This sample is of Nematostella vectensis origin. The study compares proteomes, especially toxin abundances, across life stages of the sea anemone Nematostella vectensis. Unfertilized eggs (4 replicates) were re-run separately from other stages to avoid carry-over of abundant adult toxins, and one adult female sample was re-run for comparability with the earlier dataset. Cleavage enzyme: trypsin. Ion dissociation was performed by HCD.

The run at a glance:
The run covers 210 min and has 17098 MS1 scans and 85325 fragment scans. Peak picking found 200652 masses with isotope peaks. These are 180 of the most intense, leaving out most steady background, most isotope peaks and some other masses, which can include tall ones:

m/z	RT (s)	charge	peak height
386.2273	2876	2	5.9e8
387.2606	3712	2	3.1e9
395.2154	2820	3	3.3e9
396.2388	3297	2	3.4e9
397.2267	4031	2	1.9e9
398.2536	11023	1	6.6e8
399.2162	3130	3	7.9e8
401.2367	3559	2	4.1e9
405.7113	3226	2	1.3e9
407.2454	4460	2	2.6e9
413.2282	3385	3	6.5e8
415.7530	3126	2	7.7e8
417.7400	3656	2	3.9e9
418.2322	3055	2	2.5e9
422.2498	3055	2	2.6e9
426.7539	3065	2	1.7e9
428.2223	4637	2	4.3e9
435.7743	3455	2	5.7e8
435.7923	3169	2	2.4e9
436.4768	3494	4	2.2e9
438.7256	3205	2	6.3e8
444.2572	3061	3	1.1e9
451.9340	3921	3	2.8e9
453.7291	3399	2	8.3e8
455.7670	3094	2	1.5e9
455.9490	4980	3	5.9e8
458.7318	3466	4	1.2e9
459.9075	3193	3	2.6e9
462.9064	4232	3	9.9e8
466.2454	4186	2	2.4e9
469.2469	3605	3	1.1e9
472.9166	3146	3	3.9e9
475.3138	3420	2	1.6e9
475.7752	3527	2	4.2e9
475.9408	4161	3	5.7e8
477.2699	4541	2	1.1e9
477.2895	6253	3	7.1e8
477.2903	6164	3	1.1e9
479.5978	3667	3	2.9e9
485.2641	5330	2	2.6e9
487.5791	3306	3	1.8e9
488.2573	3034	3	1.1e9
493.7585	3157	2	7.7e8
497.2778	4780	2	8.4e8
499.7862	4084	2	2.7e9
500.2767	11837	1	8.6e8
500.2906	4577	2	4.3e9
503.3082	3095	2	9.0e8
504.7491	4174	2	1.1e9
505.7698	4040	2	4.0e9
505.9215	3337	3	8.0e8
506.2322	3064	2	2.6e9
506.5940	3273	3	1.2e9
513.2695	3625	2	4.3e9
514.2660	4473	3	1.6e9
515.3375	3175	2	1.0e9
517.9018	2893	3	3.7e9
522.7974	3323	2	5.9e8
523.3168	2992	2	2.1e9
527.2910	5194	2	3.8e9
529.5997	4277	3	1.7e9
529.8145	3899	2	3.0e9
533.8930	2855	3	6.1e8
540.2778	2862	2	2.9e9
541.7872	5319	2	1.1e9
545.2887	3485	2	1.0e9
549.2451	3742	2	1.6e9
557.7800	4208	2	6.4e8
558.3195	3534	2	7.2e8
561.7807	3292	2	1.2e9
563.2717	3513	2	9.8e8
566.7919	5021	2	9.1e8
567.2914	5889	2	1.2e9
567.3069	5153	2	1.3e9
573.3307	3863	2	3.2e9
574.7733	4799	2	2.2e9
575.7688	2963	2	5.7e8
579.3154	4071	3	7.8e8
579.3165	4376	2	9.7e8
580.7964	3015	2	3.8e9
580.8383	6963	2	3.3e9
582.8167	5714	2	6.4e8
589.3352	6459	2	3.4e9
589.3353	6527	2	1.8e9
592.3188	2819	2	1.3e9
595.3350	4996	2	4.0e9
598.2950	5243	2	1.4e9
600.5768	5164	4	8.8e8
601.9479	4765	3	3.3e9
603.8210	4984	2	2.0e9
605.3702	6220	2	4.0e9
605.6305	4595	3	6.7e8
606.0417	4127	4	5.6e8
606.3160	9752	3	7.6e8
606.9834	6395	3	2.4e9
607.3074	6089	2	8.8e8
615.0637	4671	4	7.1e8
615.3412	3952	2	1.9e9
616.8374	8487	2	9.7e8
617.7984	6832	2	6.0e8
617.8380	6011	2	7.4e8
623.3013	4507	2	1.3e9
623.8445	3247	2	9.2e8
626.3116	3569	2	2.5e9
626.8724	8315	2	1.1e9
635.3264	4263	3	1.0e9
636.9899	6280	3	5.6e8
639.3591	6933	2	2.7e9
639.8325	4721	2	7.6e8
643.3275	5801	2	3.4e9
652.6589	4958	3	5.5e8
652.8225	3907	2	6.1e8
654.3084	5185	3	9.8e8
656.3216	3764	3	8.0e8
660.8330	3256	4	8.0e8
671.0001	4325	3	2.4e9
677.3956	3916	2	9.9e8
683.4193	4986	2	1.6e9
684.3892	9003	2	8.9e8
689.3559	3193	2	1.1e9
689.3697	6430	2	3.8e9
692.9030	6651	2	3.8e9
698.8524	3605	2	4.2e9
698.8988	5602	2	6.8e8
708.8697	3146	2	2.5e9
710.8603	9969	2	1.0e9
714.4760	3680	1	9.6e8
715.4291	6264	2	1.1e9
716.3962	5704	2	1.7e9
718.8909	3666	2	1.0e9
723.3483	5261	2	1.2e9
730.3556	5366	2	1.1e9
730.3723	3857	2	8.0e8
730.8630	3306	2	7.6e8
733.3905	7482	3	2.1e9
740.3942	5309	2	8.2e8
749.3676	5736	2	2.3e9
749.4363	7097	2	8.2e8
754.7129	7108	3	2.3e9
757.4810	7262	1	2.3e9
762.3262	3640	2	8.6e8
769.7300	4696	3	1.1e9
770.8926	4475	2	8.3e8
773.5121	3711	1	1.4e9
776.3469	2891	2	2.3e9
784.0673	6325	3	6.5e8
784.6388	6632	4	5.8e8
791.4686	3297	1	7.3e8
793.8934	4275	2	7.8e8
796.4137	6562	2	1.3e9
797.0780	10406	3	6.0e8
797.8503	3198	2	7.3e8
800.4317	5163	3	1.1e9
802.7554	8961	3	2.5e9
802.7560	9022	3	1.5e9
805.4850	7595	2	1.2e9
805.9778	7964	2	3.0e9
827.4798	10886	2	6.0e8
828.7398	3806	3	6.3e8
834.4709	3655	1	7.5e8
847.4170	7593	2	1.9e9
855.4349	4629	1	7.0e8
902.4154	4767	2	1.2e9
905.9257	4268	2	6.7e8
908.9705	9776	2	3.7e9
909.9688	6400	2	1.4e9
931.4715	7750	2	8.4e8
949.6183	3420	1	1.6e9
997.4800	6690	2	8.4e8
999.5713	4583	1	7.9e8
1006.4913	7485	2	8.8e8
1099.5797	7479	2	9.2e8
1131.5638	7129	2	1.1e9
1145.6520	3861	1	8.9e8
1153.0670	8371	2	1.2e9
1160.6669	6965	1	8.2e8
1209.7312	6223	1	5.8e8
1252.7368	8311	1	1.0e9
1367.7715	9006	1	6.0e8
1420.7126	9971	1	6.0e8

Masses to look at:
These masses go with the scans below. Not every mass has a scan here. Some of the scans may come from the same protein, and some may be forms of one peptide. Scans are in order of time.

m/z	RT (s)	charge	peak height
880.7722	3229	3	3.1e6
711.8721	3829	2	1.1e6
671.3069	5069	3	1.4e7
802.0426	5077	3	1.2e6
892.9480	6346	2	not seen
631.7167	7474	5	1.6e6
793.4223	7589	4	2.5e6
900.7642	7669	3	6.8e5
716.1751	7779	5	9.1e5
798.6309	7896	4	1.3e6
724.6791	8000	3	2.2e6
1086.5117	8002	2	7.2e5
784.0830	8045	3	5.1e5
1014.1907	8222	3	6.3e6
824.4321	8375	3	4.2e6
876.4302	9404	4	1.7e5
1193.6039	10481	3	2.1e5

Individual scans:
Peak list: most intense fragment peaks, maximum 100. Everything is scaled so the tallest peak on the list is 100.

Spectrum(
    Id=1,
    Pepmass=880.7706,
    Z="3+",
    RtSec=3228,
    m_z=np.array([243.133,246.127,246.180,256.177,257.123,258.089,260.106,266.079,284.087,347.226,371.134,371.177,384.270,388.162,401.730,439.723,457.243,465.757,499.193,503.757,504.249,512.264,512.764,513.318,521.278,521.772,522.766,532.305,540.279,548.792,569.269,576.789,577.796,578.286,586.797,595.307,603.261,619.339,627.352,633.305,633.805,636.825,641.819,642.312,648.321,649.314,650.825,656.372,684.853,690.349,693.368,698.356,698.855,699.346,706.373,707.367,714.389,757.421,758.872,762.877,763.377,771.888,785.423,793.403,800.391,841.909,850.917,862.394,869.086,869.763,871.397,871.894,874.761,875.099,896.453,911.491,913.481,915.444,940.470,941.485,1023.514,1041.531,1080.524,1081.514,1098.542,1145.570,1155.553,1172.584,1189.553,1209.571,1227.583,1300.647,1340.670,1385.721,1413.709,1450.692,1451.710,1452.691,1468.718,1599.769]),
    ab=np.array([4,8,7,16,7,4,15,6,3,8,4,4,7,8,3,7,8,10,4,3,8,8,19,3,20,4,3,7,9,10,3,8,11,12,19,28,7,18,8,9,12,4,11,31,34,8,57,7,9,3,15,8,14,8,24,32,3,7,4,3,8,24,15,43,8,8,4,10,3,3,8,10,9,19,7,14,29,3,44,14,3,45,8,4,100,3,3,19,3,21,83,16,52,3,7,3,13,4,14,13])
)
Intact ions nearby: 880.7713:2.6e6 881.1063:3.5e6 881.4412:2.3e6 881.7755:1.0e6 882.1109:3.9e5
Sequences that fit: no reliable match

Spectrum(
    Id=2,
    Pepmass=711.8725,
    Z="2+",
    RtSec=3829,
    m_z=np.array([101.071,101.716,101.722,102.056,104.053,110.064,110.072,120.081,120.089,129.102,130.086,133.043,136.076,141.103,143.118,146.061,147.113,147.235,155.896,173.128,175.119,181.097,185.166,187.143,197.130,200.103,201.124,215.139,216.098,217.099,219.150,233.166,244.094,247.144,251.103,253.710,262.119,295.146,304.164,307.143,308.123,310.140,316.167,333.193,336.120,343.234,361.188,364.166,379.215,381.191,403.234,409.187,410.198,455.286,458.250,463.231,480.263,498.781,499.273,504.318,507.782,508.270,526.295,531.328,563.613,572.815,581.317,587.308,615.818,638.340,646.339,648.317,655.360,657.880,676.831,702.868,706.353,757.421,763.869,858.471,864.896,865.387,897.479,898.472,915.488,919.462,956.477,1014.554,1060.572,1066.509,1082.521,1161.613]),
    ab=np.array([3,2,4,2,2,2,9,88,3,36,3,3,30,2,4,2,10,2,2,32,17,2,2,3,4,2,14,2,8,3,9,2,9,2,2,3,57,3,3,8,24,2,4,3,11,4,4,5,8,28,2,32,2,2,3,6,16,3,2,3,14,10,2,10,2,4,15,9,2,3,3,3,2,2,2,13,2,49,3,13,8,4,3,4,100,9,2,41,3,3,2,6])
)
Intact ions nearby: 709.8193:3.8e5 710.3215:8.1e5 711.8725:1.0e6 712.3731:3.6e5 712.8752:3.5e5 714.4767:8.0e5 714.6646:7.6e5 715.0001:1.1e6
Sequences that fit:
* GGFFVGTPEKVER - 0.99
Source protein: AB hydrolase-1 domain-containing protein (NEMVEDRAFT_v1g237970, A7RFZ6)
Fragment assignments: y1 175.119 | y2 304.164 | y3 403.234 | y4 531.328 | y6 757.421 | y6 2+ 379.215 | y7 858.471 | y8 915.488 | y8 2+ 458.250 | y9 1014.554 | y9 2+ 507.782 | y10 1161.613 | y10 2+ 581.317 | b3 262.119 | b4 409.187 | y8-H2O 897.479 | y8-NH3 898.472 | y9-H2O 2+ 498.781 | y9-NH3 2+ 499.273 | y11-NH3 2+ 646.339 | b7-H2O 648.317 | b12-H2O 2+ 615.818 | a4 381.191 | parent-H2O 2+ 702.868 | internal FV-CO 219.150 | internal FV 247.144 | internal FF 295.146 | imm. E 102.056 | imm. F 120.081

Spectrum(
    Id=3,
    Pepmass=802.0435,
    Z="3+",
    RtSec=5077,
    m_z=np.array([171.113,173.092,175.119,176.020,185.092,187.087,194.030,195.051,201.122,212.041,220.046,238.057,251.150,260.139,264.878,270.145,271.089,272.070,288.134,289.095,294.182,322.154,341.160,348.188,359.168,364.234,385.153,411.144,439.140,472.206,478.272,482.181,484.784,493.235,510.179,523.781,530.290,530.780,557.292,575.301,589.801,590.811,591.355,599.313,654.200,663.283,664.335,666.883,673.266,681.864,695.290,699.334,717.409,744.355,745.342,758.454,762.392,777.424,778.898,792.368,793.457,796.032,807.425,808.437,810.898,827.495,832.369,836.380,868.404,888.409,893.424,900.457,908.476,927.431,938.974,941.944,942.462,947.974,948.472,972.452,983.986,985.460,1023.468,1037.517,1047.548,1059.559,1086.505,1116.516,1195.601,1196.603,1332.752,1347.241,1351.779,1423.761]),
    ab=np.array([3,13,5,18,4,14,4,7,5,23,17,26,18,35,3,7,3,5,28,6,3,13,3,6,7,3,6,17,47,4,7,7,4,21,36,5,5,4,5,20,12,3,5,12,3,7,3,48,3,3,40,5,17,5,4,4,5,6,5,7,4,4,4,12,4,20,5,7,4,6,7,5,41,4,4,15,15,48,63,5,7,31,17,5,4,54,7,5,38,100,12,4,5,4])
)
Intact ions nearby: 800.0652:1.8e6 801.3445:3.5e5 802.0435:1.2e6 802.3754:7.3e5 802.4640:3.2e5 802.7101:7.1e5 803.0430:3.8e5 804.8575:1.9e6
Sequences that fit:
* TAWYFDDKYKTPGSSYEAFK - 0.99
Source protein: Eukaryotic translation initiation factor 2 subunit 1 (NEMVEDRAFT_v1g185797, A7S534)
Fragment assignments: y2 294.182 | y6 744.355 | y8 888.409 | y9 985.460 | y9 2+ 493.235 | y10 1086.505 | y14 2+ 810.898 | y15 2+ 868.404 | y16 2+ 941.944 | y17 2+ 1023.468 | y18 2+ 1116.516 | b2 173.092 | b3 359.168 | y3-NH3 348.188 | y11-H2O 1196.603 | b3-H2O 341.160 | parent-H2O 3+ 796.032

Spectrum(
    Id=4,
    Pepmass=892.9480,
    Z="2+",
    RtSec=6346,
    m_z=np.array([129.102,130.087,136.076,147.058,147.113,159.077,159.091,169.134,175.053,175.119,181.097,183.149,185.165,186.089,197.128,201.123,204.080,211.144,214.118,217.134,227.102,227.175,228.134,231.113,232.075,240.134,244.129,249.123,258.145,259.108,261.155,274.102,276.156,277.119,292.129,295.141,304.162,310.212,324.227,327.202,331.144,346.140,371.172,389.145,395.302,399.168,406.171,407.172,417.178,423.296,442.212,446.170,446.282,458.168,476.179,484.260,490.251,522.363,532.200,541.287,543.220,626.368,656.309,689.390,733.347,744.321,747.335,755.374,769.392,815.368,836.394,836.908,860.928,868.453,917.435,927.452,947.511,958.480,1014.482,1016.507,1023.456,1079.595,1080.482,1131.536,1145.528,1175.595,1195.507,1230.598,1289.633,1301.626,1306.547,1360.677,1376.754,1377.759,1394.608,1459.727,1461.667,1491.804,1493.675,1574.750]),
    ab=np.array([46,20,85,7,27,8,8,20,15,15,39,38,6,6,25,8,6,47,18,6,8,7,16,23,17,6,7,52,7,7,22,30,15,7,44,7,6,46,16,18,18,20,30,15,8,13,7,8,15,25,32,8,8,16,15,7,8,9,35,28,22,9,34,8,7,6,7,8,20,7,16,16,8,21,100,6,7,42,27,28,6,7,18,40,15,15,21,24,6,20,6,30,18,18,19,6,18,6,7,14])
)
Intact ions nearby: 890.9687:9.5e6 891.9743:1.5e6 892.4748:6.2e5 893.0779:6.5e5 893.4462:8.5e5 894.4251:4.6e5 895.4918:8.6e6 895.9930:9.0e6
Sequences that fit:
* IPLC[Carbamidomethyl]AVDVPSGWDVEK - 0.99
Source protein: NAD(P)H-hydrate epimerase (v1g228490, A7RPT4)
Fragment assignments: y1 147.113 | y2 276.156 | y4 490.251 | y6 733.347 | y8 917.435 | y9 1016.507 | y10 1131.536 | y11 1230.598 | y12 1301.626 | y13 1461.667 | y14 1574.750 | y15 2+ 836.394 | b2 211.144 | b3 324.227 | b4 484.260 | b7 769.392 | b8 868.453 | y1-H2O 129.102 | y1-NH3 130.087 | y2-H2O 258.145 | b9-H2O 947.511 | a2 183.149 | internal C[Carbamidomethyl]AV 331.144 | internal PLC[Carbamidomethyl] 371.172 | internal PLC[Carbamidomethyl]A 442.212 | internal C[Carbamidomethyl]AVD 446.170 | internal PSGWD 543.220 | internal PLC[Carbamidomethyl]AVD 656.309 | imm. W 159.091

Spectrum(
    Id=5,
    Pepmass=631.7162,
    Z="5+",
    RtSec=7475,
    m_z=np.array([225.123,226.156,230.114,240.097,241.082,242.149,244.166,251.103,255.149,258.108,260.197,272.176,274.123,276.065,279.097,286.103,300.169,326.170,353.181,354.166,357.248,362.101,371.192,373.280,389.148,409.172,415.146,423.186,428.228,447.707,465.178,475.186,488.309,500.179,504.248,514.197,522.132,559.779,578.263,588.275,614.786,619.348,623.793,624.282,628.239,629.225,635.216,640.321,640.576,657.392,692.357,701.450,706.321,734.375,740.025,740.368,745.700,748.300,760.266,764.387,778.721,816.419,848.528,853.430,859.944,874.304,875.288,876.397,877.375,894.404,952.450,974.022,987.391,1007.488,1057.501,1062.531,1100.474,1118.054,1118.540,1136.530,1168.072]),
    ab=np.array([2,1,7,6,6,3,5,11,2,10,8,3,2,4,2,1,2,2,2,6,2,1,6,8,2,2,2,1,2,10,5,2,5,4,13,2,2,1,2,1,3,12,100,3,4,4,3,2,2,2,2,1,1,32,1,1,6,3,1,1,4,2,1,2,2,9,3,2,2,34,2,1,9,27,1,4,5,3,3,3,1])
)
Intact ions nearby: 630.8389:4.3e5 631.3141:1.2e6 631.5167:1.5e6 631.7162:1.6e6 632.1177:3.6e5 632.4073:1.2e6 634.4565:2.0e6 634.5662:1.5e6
Sequences that fit:
* DYWLQIVC[Carbamidomethyl]ENLHQYYKDQVGKDLPK picked at isotope +2 - 0.50
* DYWLQIVC[Carbamidomethyl]EN[Deamidated]LHQYYKDQVGKDLPK picked at isotope +1 - 0.35
A deamidated peptide is hard to tell from a heavier isotope of the unmodified one.
Source protein: phosphoenolpyruvate carboxykinase (GTP) (NEMVEDRAFT_v1g103590, A7S418)
Fragment assignments (best match): y2 244.166 | y3 357.248 | y6 657.392 | y14 2+ 859.944 | y17 3+ 692.357 | y18 2+ 1118.054 | y18 3+ 745.700 | y19 3+ 778.721 | y20 3+ 816.419 | b2 279.097 | b3 465.178 | b4 578.263 | b5 706.321 | y2-H2O 226.156 | a2 251.103

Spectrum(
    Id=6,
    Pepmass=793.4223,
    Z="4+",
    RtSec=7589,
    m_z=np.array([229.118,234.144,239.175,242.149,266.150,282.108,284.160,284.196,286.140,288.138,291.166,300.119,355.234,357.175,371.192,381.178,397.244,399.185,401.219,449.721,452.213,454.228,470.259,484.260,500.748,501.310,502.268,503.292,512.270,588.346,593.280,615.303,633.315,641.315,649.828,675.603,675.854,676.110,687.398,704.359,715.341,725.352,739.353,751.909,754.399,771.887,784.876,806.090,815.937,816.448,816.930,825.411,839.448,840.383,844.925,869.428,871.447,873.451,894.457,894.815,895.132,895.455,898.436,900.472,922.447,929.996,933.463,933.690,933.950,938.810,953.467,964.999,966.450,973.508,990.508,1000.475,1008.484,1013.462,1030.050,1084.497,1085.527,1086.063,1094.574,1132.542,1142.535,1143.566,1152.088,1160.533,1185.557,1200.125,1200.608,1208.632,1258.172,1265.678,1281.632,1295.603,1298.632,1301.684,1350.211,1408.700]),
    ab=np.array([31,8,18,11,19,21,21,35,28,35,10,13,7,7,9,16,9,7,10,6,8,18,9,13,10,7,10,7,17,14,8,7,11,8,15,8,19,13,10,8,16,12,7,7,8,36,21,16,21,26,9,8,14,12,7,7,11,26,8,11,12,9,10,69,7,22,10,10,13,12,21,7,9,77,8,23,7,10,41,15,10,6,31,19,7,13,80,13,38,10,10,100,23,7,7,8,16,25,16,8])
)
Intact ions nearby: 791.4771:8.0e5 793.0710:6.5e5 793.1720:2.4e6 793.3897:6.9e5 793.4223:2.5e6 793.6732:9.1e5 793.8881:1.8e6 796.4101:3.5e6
Sequences that fit:
* LAVADPSVLDELSLDEEMKNTLLNNIRR picked at isotope +2 - 0.99
Source protein: Eukaryotic translation initiation factor 2 subunit 1 (NEMVEDRAFT_v1g185797, A7S534)
Fragment assignments: y13 2+ 815.937 | y14 2+ 873.451 | y15 2+ 929.996 | y16 2+ 973.508 | y17 2+ 1030.050 | y18 2+ 1094.574 | y19 2+ 1152.088 | y20 2+ 1208.632 | y20 3+ 806.090 | y21 2+ 1258.172 | y22 2+ 1301.684 | y23 2+ 1350.211 | y23 3+ 900.472 | y24 3+ 938.810 | b3 284.196 | b4 355.234 | b5 470.259 | b20 2+ 1085.527 | y16-NH3 2+ 964.999 | y18-NH3 2+ 1086.063 | y19-NH3 2+ 1143.566 | y20-NH3 2+ 1200.125 | internal AVA 242.149 | internal PSV-H2O 266.150 | internal DPS-H2O 282.108 | internal PSV 284.160 | internal VAD 286.140 | internal DPS 300.119 | internal AVAD 357.175 | internal PSVL 397.244 | internal DPSV 399.185 | internal PSVLD 512.270 | internal PSVLDE 641.315

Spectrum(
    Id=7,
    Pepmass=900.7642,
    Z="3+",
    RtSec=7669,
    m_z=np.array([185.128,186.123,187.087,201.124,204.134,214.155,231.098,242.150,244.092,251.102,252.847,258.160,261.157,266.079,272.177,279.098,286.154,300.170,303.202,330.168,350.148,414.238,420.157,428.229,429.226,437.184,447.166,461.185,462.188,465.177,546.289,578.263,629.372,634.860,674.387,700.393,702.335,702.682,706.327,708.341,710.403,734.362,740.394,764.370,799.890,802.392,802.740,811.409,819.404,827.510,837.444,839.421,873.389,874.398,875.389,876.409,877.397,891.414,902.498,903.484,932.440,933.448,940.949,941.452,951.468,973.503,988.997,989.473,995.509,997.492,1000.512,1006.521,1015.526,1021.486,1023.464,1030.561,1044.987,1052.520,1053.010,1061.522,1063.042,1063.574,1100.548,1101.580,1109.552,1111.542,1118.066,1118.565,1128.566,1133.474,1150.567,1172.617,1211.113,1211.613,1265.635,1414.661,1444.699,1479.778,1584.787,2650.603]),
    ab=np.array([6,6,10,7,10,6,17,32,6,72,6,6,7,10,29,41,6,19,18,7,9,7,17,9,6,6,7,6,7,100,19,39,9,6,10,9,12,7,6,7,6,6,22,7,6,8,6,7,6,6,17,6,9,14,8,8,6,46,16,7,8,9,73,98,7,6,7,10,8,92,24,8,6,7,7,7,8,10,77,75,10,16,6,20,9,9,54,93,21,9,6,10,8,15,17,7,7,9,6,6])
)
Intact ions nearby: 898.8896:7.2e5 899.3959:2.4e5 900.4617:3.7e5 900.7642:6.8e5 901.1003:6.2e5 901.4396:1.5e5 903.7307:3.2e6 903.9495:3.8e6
Sequences that fit:
* DYWLQIVC[Carbamidomethyl]ENLHQYYKDQVGK picked at isotope +1 - 0.90
Source protein: phosphoenolpyruvate carboxykinase (GTP) (NEMVEDRAFT_v1g103590, A7S418)
Fragment assignments: y2 204.134 | y3 303.202 | y5 546.289 | y6 674.387 | y7 837.444 | y8 1000.512 | y9 1128.566 | y10 1265.635 | y13 2+ 811.409 | y14 2+ 891.414 | y15 2+ 940.949 | y16 2+ 997.492 | y17 2+ 1061.522 | y18 2+ 1118.066 | y19 2+ 1211.113 | b2 279.098 | b3 465.177 | b4 578.263 | b5 706.327 | b6 819.404 | y2-H2O 186.123 | y4-NH3 414.238 | y9-NH3 1111.542 | y15-NH3 2+ 932.440 | y17-H2O 2+ 1052.520 | y17-NH3 2+ 1053.010 | y18-NH3 2+ 1109.552 | b3-H2O 447.166 | a2 251.102 | a3 437.184 | internal LQ-CO 214.155 | internal LQ 242.150 | internal EN 244.092 | internal WL-CO 272.177 | internal WL 300.170 | internal YW 350.148 | internal WLQ 428.229 | y15 2+ isotope 941.452 | y18 2+ isotope 1118.565 | y19 2+ isotope 1211.613

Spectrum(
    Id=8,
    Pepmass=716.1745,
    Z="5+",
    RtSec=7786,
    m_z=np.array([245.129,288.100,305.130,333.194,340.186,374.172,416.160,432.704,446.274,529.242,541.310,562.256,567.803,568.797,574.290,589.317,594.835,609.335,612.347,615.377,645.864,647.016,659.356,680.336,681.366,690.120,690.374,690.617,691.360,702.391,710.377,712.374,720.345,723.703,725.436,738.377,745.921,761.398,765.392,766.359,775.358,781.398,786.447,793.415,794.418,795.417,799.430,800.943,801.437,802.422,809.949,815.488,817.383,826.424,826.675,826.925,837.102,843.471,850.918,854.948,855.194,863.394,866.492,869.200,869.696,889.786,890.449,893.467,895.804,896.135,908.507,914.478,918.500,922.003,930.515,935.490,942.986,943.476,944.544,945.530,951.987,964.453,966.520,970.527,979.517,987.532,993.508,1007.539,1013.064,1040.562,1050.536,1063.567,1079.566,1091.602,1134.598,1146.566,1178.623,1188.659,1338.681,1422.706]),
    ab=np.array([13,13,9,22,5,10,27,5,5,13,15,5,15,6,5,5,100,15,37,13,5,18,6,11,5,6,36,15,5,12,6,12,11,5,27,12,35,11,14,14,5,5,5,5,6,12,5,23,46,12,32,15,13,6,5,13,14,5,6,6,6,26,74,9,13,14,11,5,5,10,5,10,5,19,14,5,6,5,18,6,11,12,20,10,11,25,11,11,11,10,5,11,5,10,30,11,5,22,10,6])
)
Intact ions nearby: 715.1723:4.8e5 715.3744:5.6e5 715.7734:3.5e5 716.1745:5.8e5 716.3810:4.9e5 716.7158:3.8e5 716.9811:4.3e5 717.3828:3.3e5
Sequences that fit:
* TGIMMHYVDIGHGHPIILLHGFPELWYIWK picked at isotope +3 - 0.90
Source protein: AB hydrolase-1 domain-containing protein (NEMVEDRAFT_v1g237970, A7RFZ6)
Fragment assignments: y2 333.194 | y3 446.274 | y4 609.335 | y5 795.417 | y6 908.507 | y8 1134.598 | y8 2+ 567.803 | y10 1338.681 | y11 2+ 738.377 | y16 2+ 1013.064 | y19 2+ 1178.623 | b14 2+ 775.358 | b18 2+ 993.508 | b14-H2O 2+ 766.359

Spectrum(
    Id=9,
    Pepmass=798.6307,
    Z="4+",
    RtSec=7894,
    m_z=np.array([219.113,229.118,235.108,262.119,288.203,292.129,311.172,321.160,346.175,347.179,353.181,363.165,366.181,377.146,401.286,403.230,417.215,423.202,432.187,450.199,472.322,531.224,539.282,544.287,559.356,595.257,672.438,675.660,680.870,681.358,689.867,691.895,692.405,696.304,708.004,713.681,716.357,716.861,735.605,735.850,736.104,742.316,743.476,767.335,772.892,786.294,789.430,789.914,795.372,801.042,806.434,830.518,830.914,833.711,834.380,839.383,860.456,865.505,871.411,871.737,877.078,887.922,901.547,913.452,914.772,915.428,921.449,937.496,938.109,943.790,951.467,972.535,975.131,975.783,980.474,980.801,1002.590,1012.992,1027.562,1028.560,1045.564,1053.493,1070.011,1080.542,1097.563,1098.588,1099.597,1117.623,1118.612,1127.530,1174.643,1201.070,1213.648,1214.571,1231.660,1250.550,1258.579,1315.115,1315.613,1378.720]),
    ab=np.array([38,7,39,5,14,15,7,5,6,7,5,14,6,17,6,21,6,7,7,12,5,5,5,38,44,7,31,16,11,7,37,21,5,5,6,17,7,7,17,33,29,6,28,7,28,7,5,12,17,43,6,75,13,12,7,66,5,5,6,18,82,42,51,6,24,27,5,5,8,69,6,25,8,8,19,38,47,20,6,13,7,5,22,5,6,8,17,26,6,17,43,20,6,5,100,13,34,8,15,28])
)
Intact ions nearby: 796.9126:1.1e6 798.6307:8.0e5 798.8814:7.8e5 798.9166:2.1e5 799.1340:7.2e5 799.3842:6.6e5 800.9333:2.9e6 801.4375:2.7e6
Sequences that fit:
* AYQSLIDFDNHLDDITQDWLNRDIDR - 0.99
Source protein: MPN domain-containing protein (NEMVEDRAFT_v1g160601, A7RMN9)
Fragment assignments: y3 403.230 | y8 2+ 544.287 | y11 2+ 716.357 | y12 2+ 772.892 | y14 2+ 887.922 | y16 2+ 1012.992 | y16 3+ 675.660 | y17 2+ 1070.011 | y17 3+ 713.681 | y18 2+ 1127.530 | y19 2+ 1201.070 | y19 3+ 801.042 | y20 2+ 1258.579 | y20 3+ 839.383 | y21 2+ 1315.115 | y21 3+ 877.078 | y22 3+ 914.772 | y23 3+ 943.790 | b2 235.108 | b3 363.165 | b4 450.199 | b9 1053.493 | b4-H2O 432.187 | b8-NH3 921.449 | internal FDN 377.146 | internal TQDW 531.224 | y11 2+ isotope 716.861 | y21 2+ isotope 1315.613

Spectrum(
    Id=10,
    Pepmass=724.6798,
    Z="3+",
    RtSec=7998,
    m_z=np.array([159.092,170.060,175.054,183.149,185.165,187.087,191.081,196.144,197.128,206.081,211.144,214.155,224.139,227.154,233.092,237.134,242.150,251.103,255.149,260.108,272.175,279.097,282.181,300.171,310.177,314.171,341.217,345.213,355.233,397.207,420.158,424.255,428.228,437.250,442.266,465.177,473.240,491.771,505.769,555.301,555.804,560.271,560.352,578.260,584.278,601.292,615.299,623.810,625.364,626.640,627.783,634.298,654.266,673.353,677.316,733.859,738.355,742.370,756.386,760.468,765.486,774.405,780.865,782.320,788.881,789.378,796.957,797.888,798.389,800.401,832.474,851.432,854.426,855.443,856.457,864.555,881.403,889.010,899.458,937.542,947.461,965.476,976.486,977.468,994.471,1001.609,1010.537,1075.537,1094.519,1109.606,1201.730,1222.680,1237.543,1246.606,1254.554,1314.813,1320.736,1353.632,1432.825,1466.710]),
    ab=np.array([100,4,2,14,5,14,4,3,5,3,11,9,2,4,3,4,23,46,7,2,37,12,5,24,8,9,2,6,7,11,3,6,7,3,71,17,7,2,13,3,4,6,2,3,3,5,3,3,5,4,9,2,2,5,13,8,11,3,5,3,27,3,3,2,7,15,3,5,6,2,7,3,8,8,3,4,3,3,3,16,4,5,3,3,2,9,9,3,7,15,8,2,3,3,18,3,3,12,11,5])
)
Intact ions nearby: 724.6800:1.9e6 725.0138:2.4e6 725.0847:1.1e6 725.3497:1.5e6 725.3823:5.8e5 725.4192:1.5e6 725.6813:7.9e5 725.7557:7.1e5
Sequences that fit:
* DYWLQIVC[Carbamidomethyl]ENLHQYYK - 0.99
Source protein: phosphoenolpyruvate carboxykinase (GTP) (NEMVEDRAFT_v1g103590, A7S418)
Fragment assignments: y2 310.177 | y3 473.240 | y4 601.292 | y5 738.355 | y6 851.432 | y7 965.476 | y8 1094.519 | y9 1254.554 | y9 2+ 627.783 | y10 1353.632 | y10 2+ 677.316 | y11 1466.710 | y11 2+ 733.859 | y12 2+ 797.888 | y13 2+ 854.426 | y14 2+ 947.461 | b2 279.097 | b3 465.177 | b4 578.260 | y4-NH3 584.278 | y9-NH3 1237.543 | y12-H2O 2+ 788.881 | y12-NH3 2+ 789.378 | a2 251.103 | internal QIV 341.217 | internal LQI 355.233 | internal WLQ 428.228 | imm. W 159.092 | y12 2+ isotope 798.389

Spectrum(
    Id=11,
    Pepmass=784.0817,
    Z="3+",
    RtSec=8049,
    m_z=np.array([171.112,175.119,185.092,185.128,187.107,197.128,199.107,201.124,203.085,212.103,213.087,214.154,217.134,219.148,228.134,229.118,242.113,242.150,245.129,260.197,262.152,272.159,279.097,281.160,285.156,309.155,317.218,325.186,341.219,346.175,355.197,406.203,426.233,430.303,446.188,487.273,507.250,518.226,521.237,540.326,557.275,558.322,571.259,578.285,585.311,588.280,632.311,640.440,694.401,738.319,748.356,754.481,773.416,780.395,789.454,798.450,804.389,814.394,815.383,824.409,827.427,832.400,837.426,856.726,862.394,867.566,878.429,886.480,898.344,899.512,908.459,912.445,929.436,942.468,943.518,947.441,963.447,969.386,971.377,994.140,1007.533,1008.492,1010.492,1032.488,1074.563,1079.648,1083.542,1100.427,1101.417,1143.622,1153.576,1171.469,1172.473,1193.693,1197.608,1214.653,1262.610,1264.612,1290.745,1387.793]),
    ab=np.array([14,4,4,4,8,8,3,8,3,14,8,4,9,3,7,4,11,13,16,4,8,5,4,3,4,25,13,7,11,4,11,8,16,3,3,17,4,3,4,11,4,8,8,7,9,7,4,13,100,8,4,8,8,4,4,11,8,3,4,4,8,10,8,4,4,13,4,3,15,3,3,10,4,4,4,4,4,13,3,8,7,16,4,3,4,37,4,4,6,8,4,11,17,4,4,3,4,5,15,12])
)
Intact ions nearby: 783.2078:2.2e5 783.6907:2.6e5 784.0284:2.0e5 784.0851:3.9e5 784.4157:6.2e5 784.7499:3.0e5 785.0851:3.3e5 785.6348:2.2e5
Sequences that fit:
* AVANMTPFMPPNPDINPLLGLK - 0.99
Source protein: AB hydrolase-1 domain-containing protein (NEMVEDRAFT_v1g237970, A7RFZ6)
Fragment assignments: y2 260.197 | y3 317.218 | y4 430.303 | y6 640.440 | y7 754.481 | y8 867.566 | y10 1079.648 | y10 2+ 540.326 | y11 1193.693 | y12 1290.745 | y13 1387.793 | y13 2+ 694.401 | b2 171.112 | b3 242.150 | b6 588.280 | b8 832.400 | b9 963.447 | b6-NH3 571.259 | b8-H2O 814.394 | b8-NH3 815.383 | a3 214.154 | internal VAN 285.156 | internal PPN 309.155 | internal INP 325.186 | internal TPF 346.175 | internal PPNPD 521.237

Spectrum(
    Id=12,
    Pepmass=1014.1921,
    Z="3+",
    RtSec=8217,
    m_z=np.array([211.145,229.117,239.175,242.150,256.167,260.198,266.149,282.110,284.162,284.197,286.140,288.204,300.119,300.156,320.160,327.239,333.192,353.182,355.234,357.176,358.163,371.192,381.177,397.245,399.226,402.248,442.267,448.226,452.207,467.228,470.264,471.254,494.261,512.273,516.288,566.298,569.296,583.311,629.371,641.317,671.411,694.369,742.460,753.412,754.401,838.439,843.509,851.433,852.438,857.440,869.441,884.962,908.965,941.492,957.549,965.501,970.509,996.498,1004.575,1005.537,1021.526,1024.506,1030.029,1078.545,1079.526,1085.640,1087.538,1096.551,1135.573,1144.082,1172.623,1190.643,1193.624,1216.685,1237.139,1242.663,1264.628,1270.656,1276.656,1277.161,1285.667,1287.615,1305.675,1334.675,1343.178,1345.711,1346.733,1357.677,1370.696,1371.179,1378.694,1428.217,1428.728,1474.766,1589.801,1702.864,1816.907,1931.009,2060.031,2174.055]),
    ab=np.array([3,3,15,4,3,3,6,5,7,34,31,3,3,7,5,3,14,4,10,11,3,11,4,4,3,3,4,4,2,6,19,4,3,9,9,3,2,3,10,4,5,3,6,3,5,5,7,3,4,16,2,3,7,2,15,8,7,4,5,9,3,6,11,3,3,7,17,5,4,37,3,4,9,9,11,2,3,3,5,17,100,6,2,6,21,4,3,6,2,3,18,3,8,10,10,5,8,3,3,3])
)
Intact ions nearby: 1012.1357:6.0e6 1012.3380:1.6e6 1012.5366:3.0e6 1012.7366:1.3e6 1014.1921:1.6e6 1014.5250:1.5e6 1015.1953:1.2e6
Sequences that fit:
* LAVADPSVLDELS[Formyl]LDEEMKNTLLNNIR - 0.85
Source protein: Eukaryotic translation initiation factor 2 subunit 1 (NEMVEDRAFT_v1g185797, A7S534)
Fragment assignments: y2 288.204 | y3 402.248 | y4 516.288 | y5 629.371 | y6 742.460 | y7 843.509 | y8 957.549 | y9 1085.640 | y10 1216.685 | y11 1345.711 | y12 1474.766 | y13 1589.801 | y14 1702.864 | y16 1931.009 | y17 2060.031 | y25 2+ 1428.728 | b3 284.197 | b4 355.234 | b5 470.264 | b8 753.412 | y17-H2O 2+ 1021.526 | y18-NH3 2+ 1079.526 | y19-H2O 2+ 1135.573 | y22-H2O 2+ 1277.161 | y23-H2O 2+ 1334.675 | y24-NH3 2+ 1370.696 | a4 327.239 | a5 442.267 | internal AVA 242.150 | internal PSV-H2O 266.149 | internal DPS-H2O 282.110 | internal PSV 284.162 | internal VAD 286.140 | internal DPS 300.119 | internal AVAD 357.176 | internal LDE 358.163 | internal PSVL 397.245 | internal PSVLD 512.273 | internal PSVLDE 641.317

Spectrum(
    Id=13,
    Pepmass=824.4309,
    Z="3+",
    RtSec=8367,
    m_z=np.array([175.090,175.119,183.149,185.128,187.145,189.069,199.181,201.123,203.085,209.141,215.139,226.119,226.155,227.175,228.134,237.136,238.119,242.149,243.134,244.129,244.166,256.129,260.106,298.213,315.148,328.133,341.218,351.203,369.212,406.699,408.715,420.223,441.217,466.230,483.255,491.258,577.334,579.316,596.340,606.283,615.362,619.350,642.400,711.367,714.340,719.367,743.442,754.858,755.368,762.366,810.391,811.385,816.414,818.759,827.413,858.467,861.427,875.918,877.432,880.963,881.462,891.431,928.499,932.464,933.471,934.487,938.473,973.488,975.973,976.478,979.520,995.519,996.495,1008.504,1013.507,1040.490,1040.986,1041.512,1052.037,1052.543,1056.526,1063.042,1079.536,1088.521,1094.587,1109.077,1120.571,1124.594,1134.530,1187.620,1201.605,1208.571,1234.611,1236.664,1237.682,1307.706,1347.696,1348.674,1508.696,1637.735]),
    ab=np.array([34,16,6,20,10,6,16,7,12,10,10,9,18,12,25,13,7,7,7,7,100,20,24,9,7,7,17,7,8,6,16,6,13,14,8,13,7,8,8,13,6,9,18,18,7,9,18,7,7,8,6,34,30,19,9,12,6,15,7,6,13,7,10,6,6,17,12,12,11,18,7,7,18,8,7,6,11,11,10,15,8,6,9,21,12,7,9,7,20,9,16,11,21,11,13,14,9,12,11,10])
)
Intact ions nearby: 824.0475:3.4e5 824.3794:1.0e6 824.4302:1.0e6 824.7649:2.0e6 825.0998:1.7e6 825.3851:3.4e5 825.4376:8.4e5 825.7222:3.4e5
Sequences that fit:
* PGTLNLDGLDKINWDELFSVPK - 0.99
Source protein: phosphoenolpyruvate carboxykinase (GTP) (NEMVEDRAFT_v1g103590, A7S418)
Fragment assignments: y2 244.166 | y5 577.334 | y8 934.487 | y9 1120.571 | y10 1234.611 | y11 1347.696 | y15 2+ 880.963 | y16 2+ 938.473 | y18 2+ 1052.037 | y21 2+ 1187.620 | b3 256.129 | b4 369.212 | b5 483.255 | b6 596.340 | b7 711.367 | b9 881.462 | b10 996.495 | b11 1124.594 | b12 1237.682 | b12 2+ 619.350 | b16 2+ 891.431 | y2-H2O 226.155 | b3-H2O 238.119 | b4-H2O 351.203 | b5-NH3 466.230 | b6-NH3 579.316 | b19-NH3 2+ 1056.526 | a3 228.134 | a4 341.218 | parent-NH3 3+ 818.759 | y18 2+ isotope 1052.543

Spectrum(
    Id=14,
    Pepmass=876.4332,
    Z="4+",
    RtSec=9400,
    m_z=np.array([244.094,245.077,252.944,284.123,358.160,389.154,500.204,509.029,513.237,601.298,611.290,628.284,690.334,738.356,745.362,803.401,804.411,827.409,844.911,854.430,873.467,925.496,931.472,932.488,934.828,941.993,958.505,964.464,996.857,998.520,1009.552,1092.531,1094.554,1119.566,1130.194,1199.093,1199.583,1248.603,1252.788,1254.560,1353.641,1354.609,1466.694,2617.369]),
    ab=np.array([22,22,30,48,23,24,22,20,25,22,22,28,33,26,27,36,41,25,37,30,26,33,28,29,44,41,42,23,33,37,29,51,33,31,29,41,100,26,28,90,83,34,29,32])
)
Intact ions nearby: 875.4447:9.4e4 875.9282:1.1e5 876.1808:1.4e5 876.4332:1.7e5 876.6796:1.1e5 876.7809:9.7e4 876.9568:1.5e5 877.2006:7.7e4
Sequences that fit:
* INWDELFSVPKDYWLQIVC[Carbamidomethyl]ENLHQYYK picked at isotope +2 - 0.85
Source protein: phosphoenolpyruvate carboxykinase (GTP) (NEMVEDRAFT_v1g103590, A7S418)
Fragment assignments: y4 601.298 | y5 738.356 | y9 1254.560 | y10 1353.641 | y11 1466.694 | y13 2+ 854.430 | y18 2+ 1199.093 | y19 2+ 1248.603 | internal DEL 358.160

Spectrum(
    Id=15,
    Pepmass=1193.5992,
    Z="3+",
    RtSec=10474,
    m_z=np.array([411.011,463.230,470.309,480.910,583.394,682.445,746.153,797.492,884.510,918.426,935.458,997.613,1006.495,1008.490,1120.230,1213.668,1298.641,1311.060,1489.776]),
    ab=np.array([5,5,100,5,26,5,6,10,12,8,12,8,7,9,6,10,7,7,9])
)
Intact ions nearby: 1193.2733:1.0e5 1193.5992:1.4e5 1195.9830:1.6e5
Sequences that fit: no confident match

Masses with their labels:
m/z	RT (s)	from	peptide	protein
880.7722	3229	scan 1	unknown	-
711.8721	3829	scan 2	GGFFVGTPEKVER	AB hydrolase-1 domain-containing protein (A7RFZ6)
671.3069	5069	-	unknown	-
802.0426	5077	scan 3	TAWYFDDKYKTPGSSYEAFK	Eukaryotic translation initiation factor 2 subunit 1 (A7S534)
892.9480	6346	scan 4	IPLC[Carbamidomethyl]AVDVPSGWDVEK	v1g228490
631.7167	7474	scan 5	DYWLQIVC[Carbamidomethyl]ENLHQYYKDQVGKDLPK picked at isotope +2 (uncertain)	phosphoenolpyruvate carboxykinase (GTP) (A7S418)
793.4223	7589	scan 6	LAVADPSVLDELSLDEEMKNTLLNNIRR picked at isotope +2	Eukaryotic translation initiation factor 2 subunit 1 (A7S534)
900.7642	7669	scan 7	DYWLQIVC[Carbamidomethyl]ENLHQYYKDQVGK picked at isotope +1	phosphoenolpyruvate carboxykinase (GTP) (A7S418)
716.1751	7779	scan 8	TGIMMHYVDIGHGHPIILLHGFPELWYIWK picked at isotope +3	AB hydrolase-1 domain-containing protein (A7RFZ6)
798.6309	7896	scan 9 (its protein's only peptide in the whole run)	AYQSLIDFDNHLDDITQDWLNRDIDR	MPN domain-containing protein (A7RMN9) (rests on one peptide)
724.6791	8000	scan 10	DYWLQIVC[Carbamidomethyl]ENLHQYYK	phosphoenolpyruvate carboxykinase (GTP) (A7S418)
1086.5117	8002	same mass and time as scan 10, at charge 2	DYWLQIVC[Carbamidomethyl]ENLHQYYK	phosphoenolpyruvate carboxykinase (GTP) (A7S418)
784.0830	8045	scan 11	AVANMTPFMPPNPDINPLLGLK	AB hydrolase-1 domain-containing protein (A7RFZ6)
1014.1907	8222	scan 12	LAVADPSVLDELS[Formyl]LDEEMKNTLLNNIR	Eukaryotic translation initiation factor 2 subunit 1 (A7S534)
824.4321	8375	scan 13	PGTLNLDGLDKINWDELFSVPK	phosphoenolpyruvate carboxykinase (GTP) (A7S418)
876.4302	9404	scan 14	INWDELFSVPKDYWLQIVC[Carbamidomethyl]ENLHQYYK picked at isotope +2	phosphoenolpyruvate carboxykinase (GTP) (A7S418)
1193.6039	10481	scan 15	unknown	-

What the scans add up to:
- Scans 2, 8 and 11: 3 peptides of AB hydrolase-1 domain-containing protein (NEMVEDRAFT_v1g237970, A7RFZ6). These scans cover residues 241-270, 346-367 and 421-433 of its 548 residues.
- Scans 3, 6 and 12: 3 peptides of Eukaryotic translation initiation factor 2 subunit 1 (NEMVEDRAFT_v1g185797, A7S534). These scans cover residues 132-179 of its 313 residues.
- Scans 5, 7, 10, 13 and 14: 5 peptides of phosphoenolpyruvate carboxykinase (GTP) (NEMVEDRAFT_v1g103590, A7S418). These scans cover residues 560-606 of its 622 residues.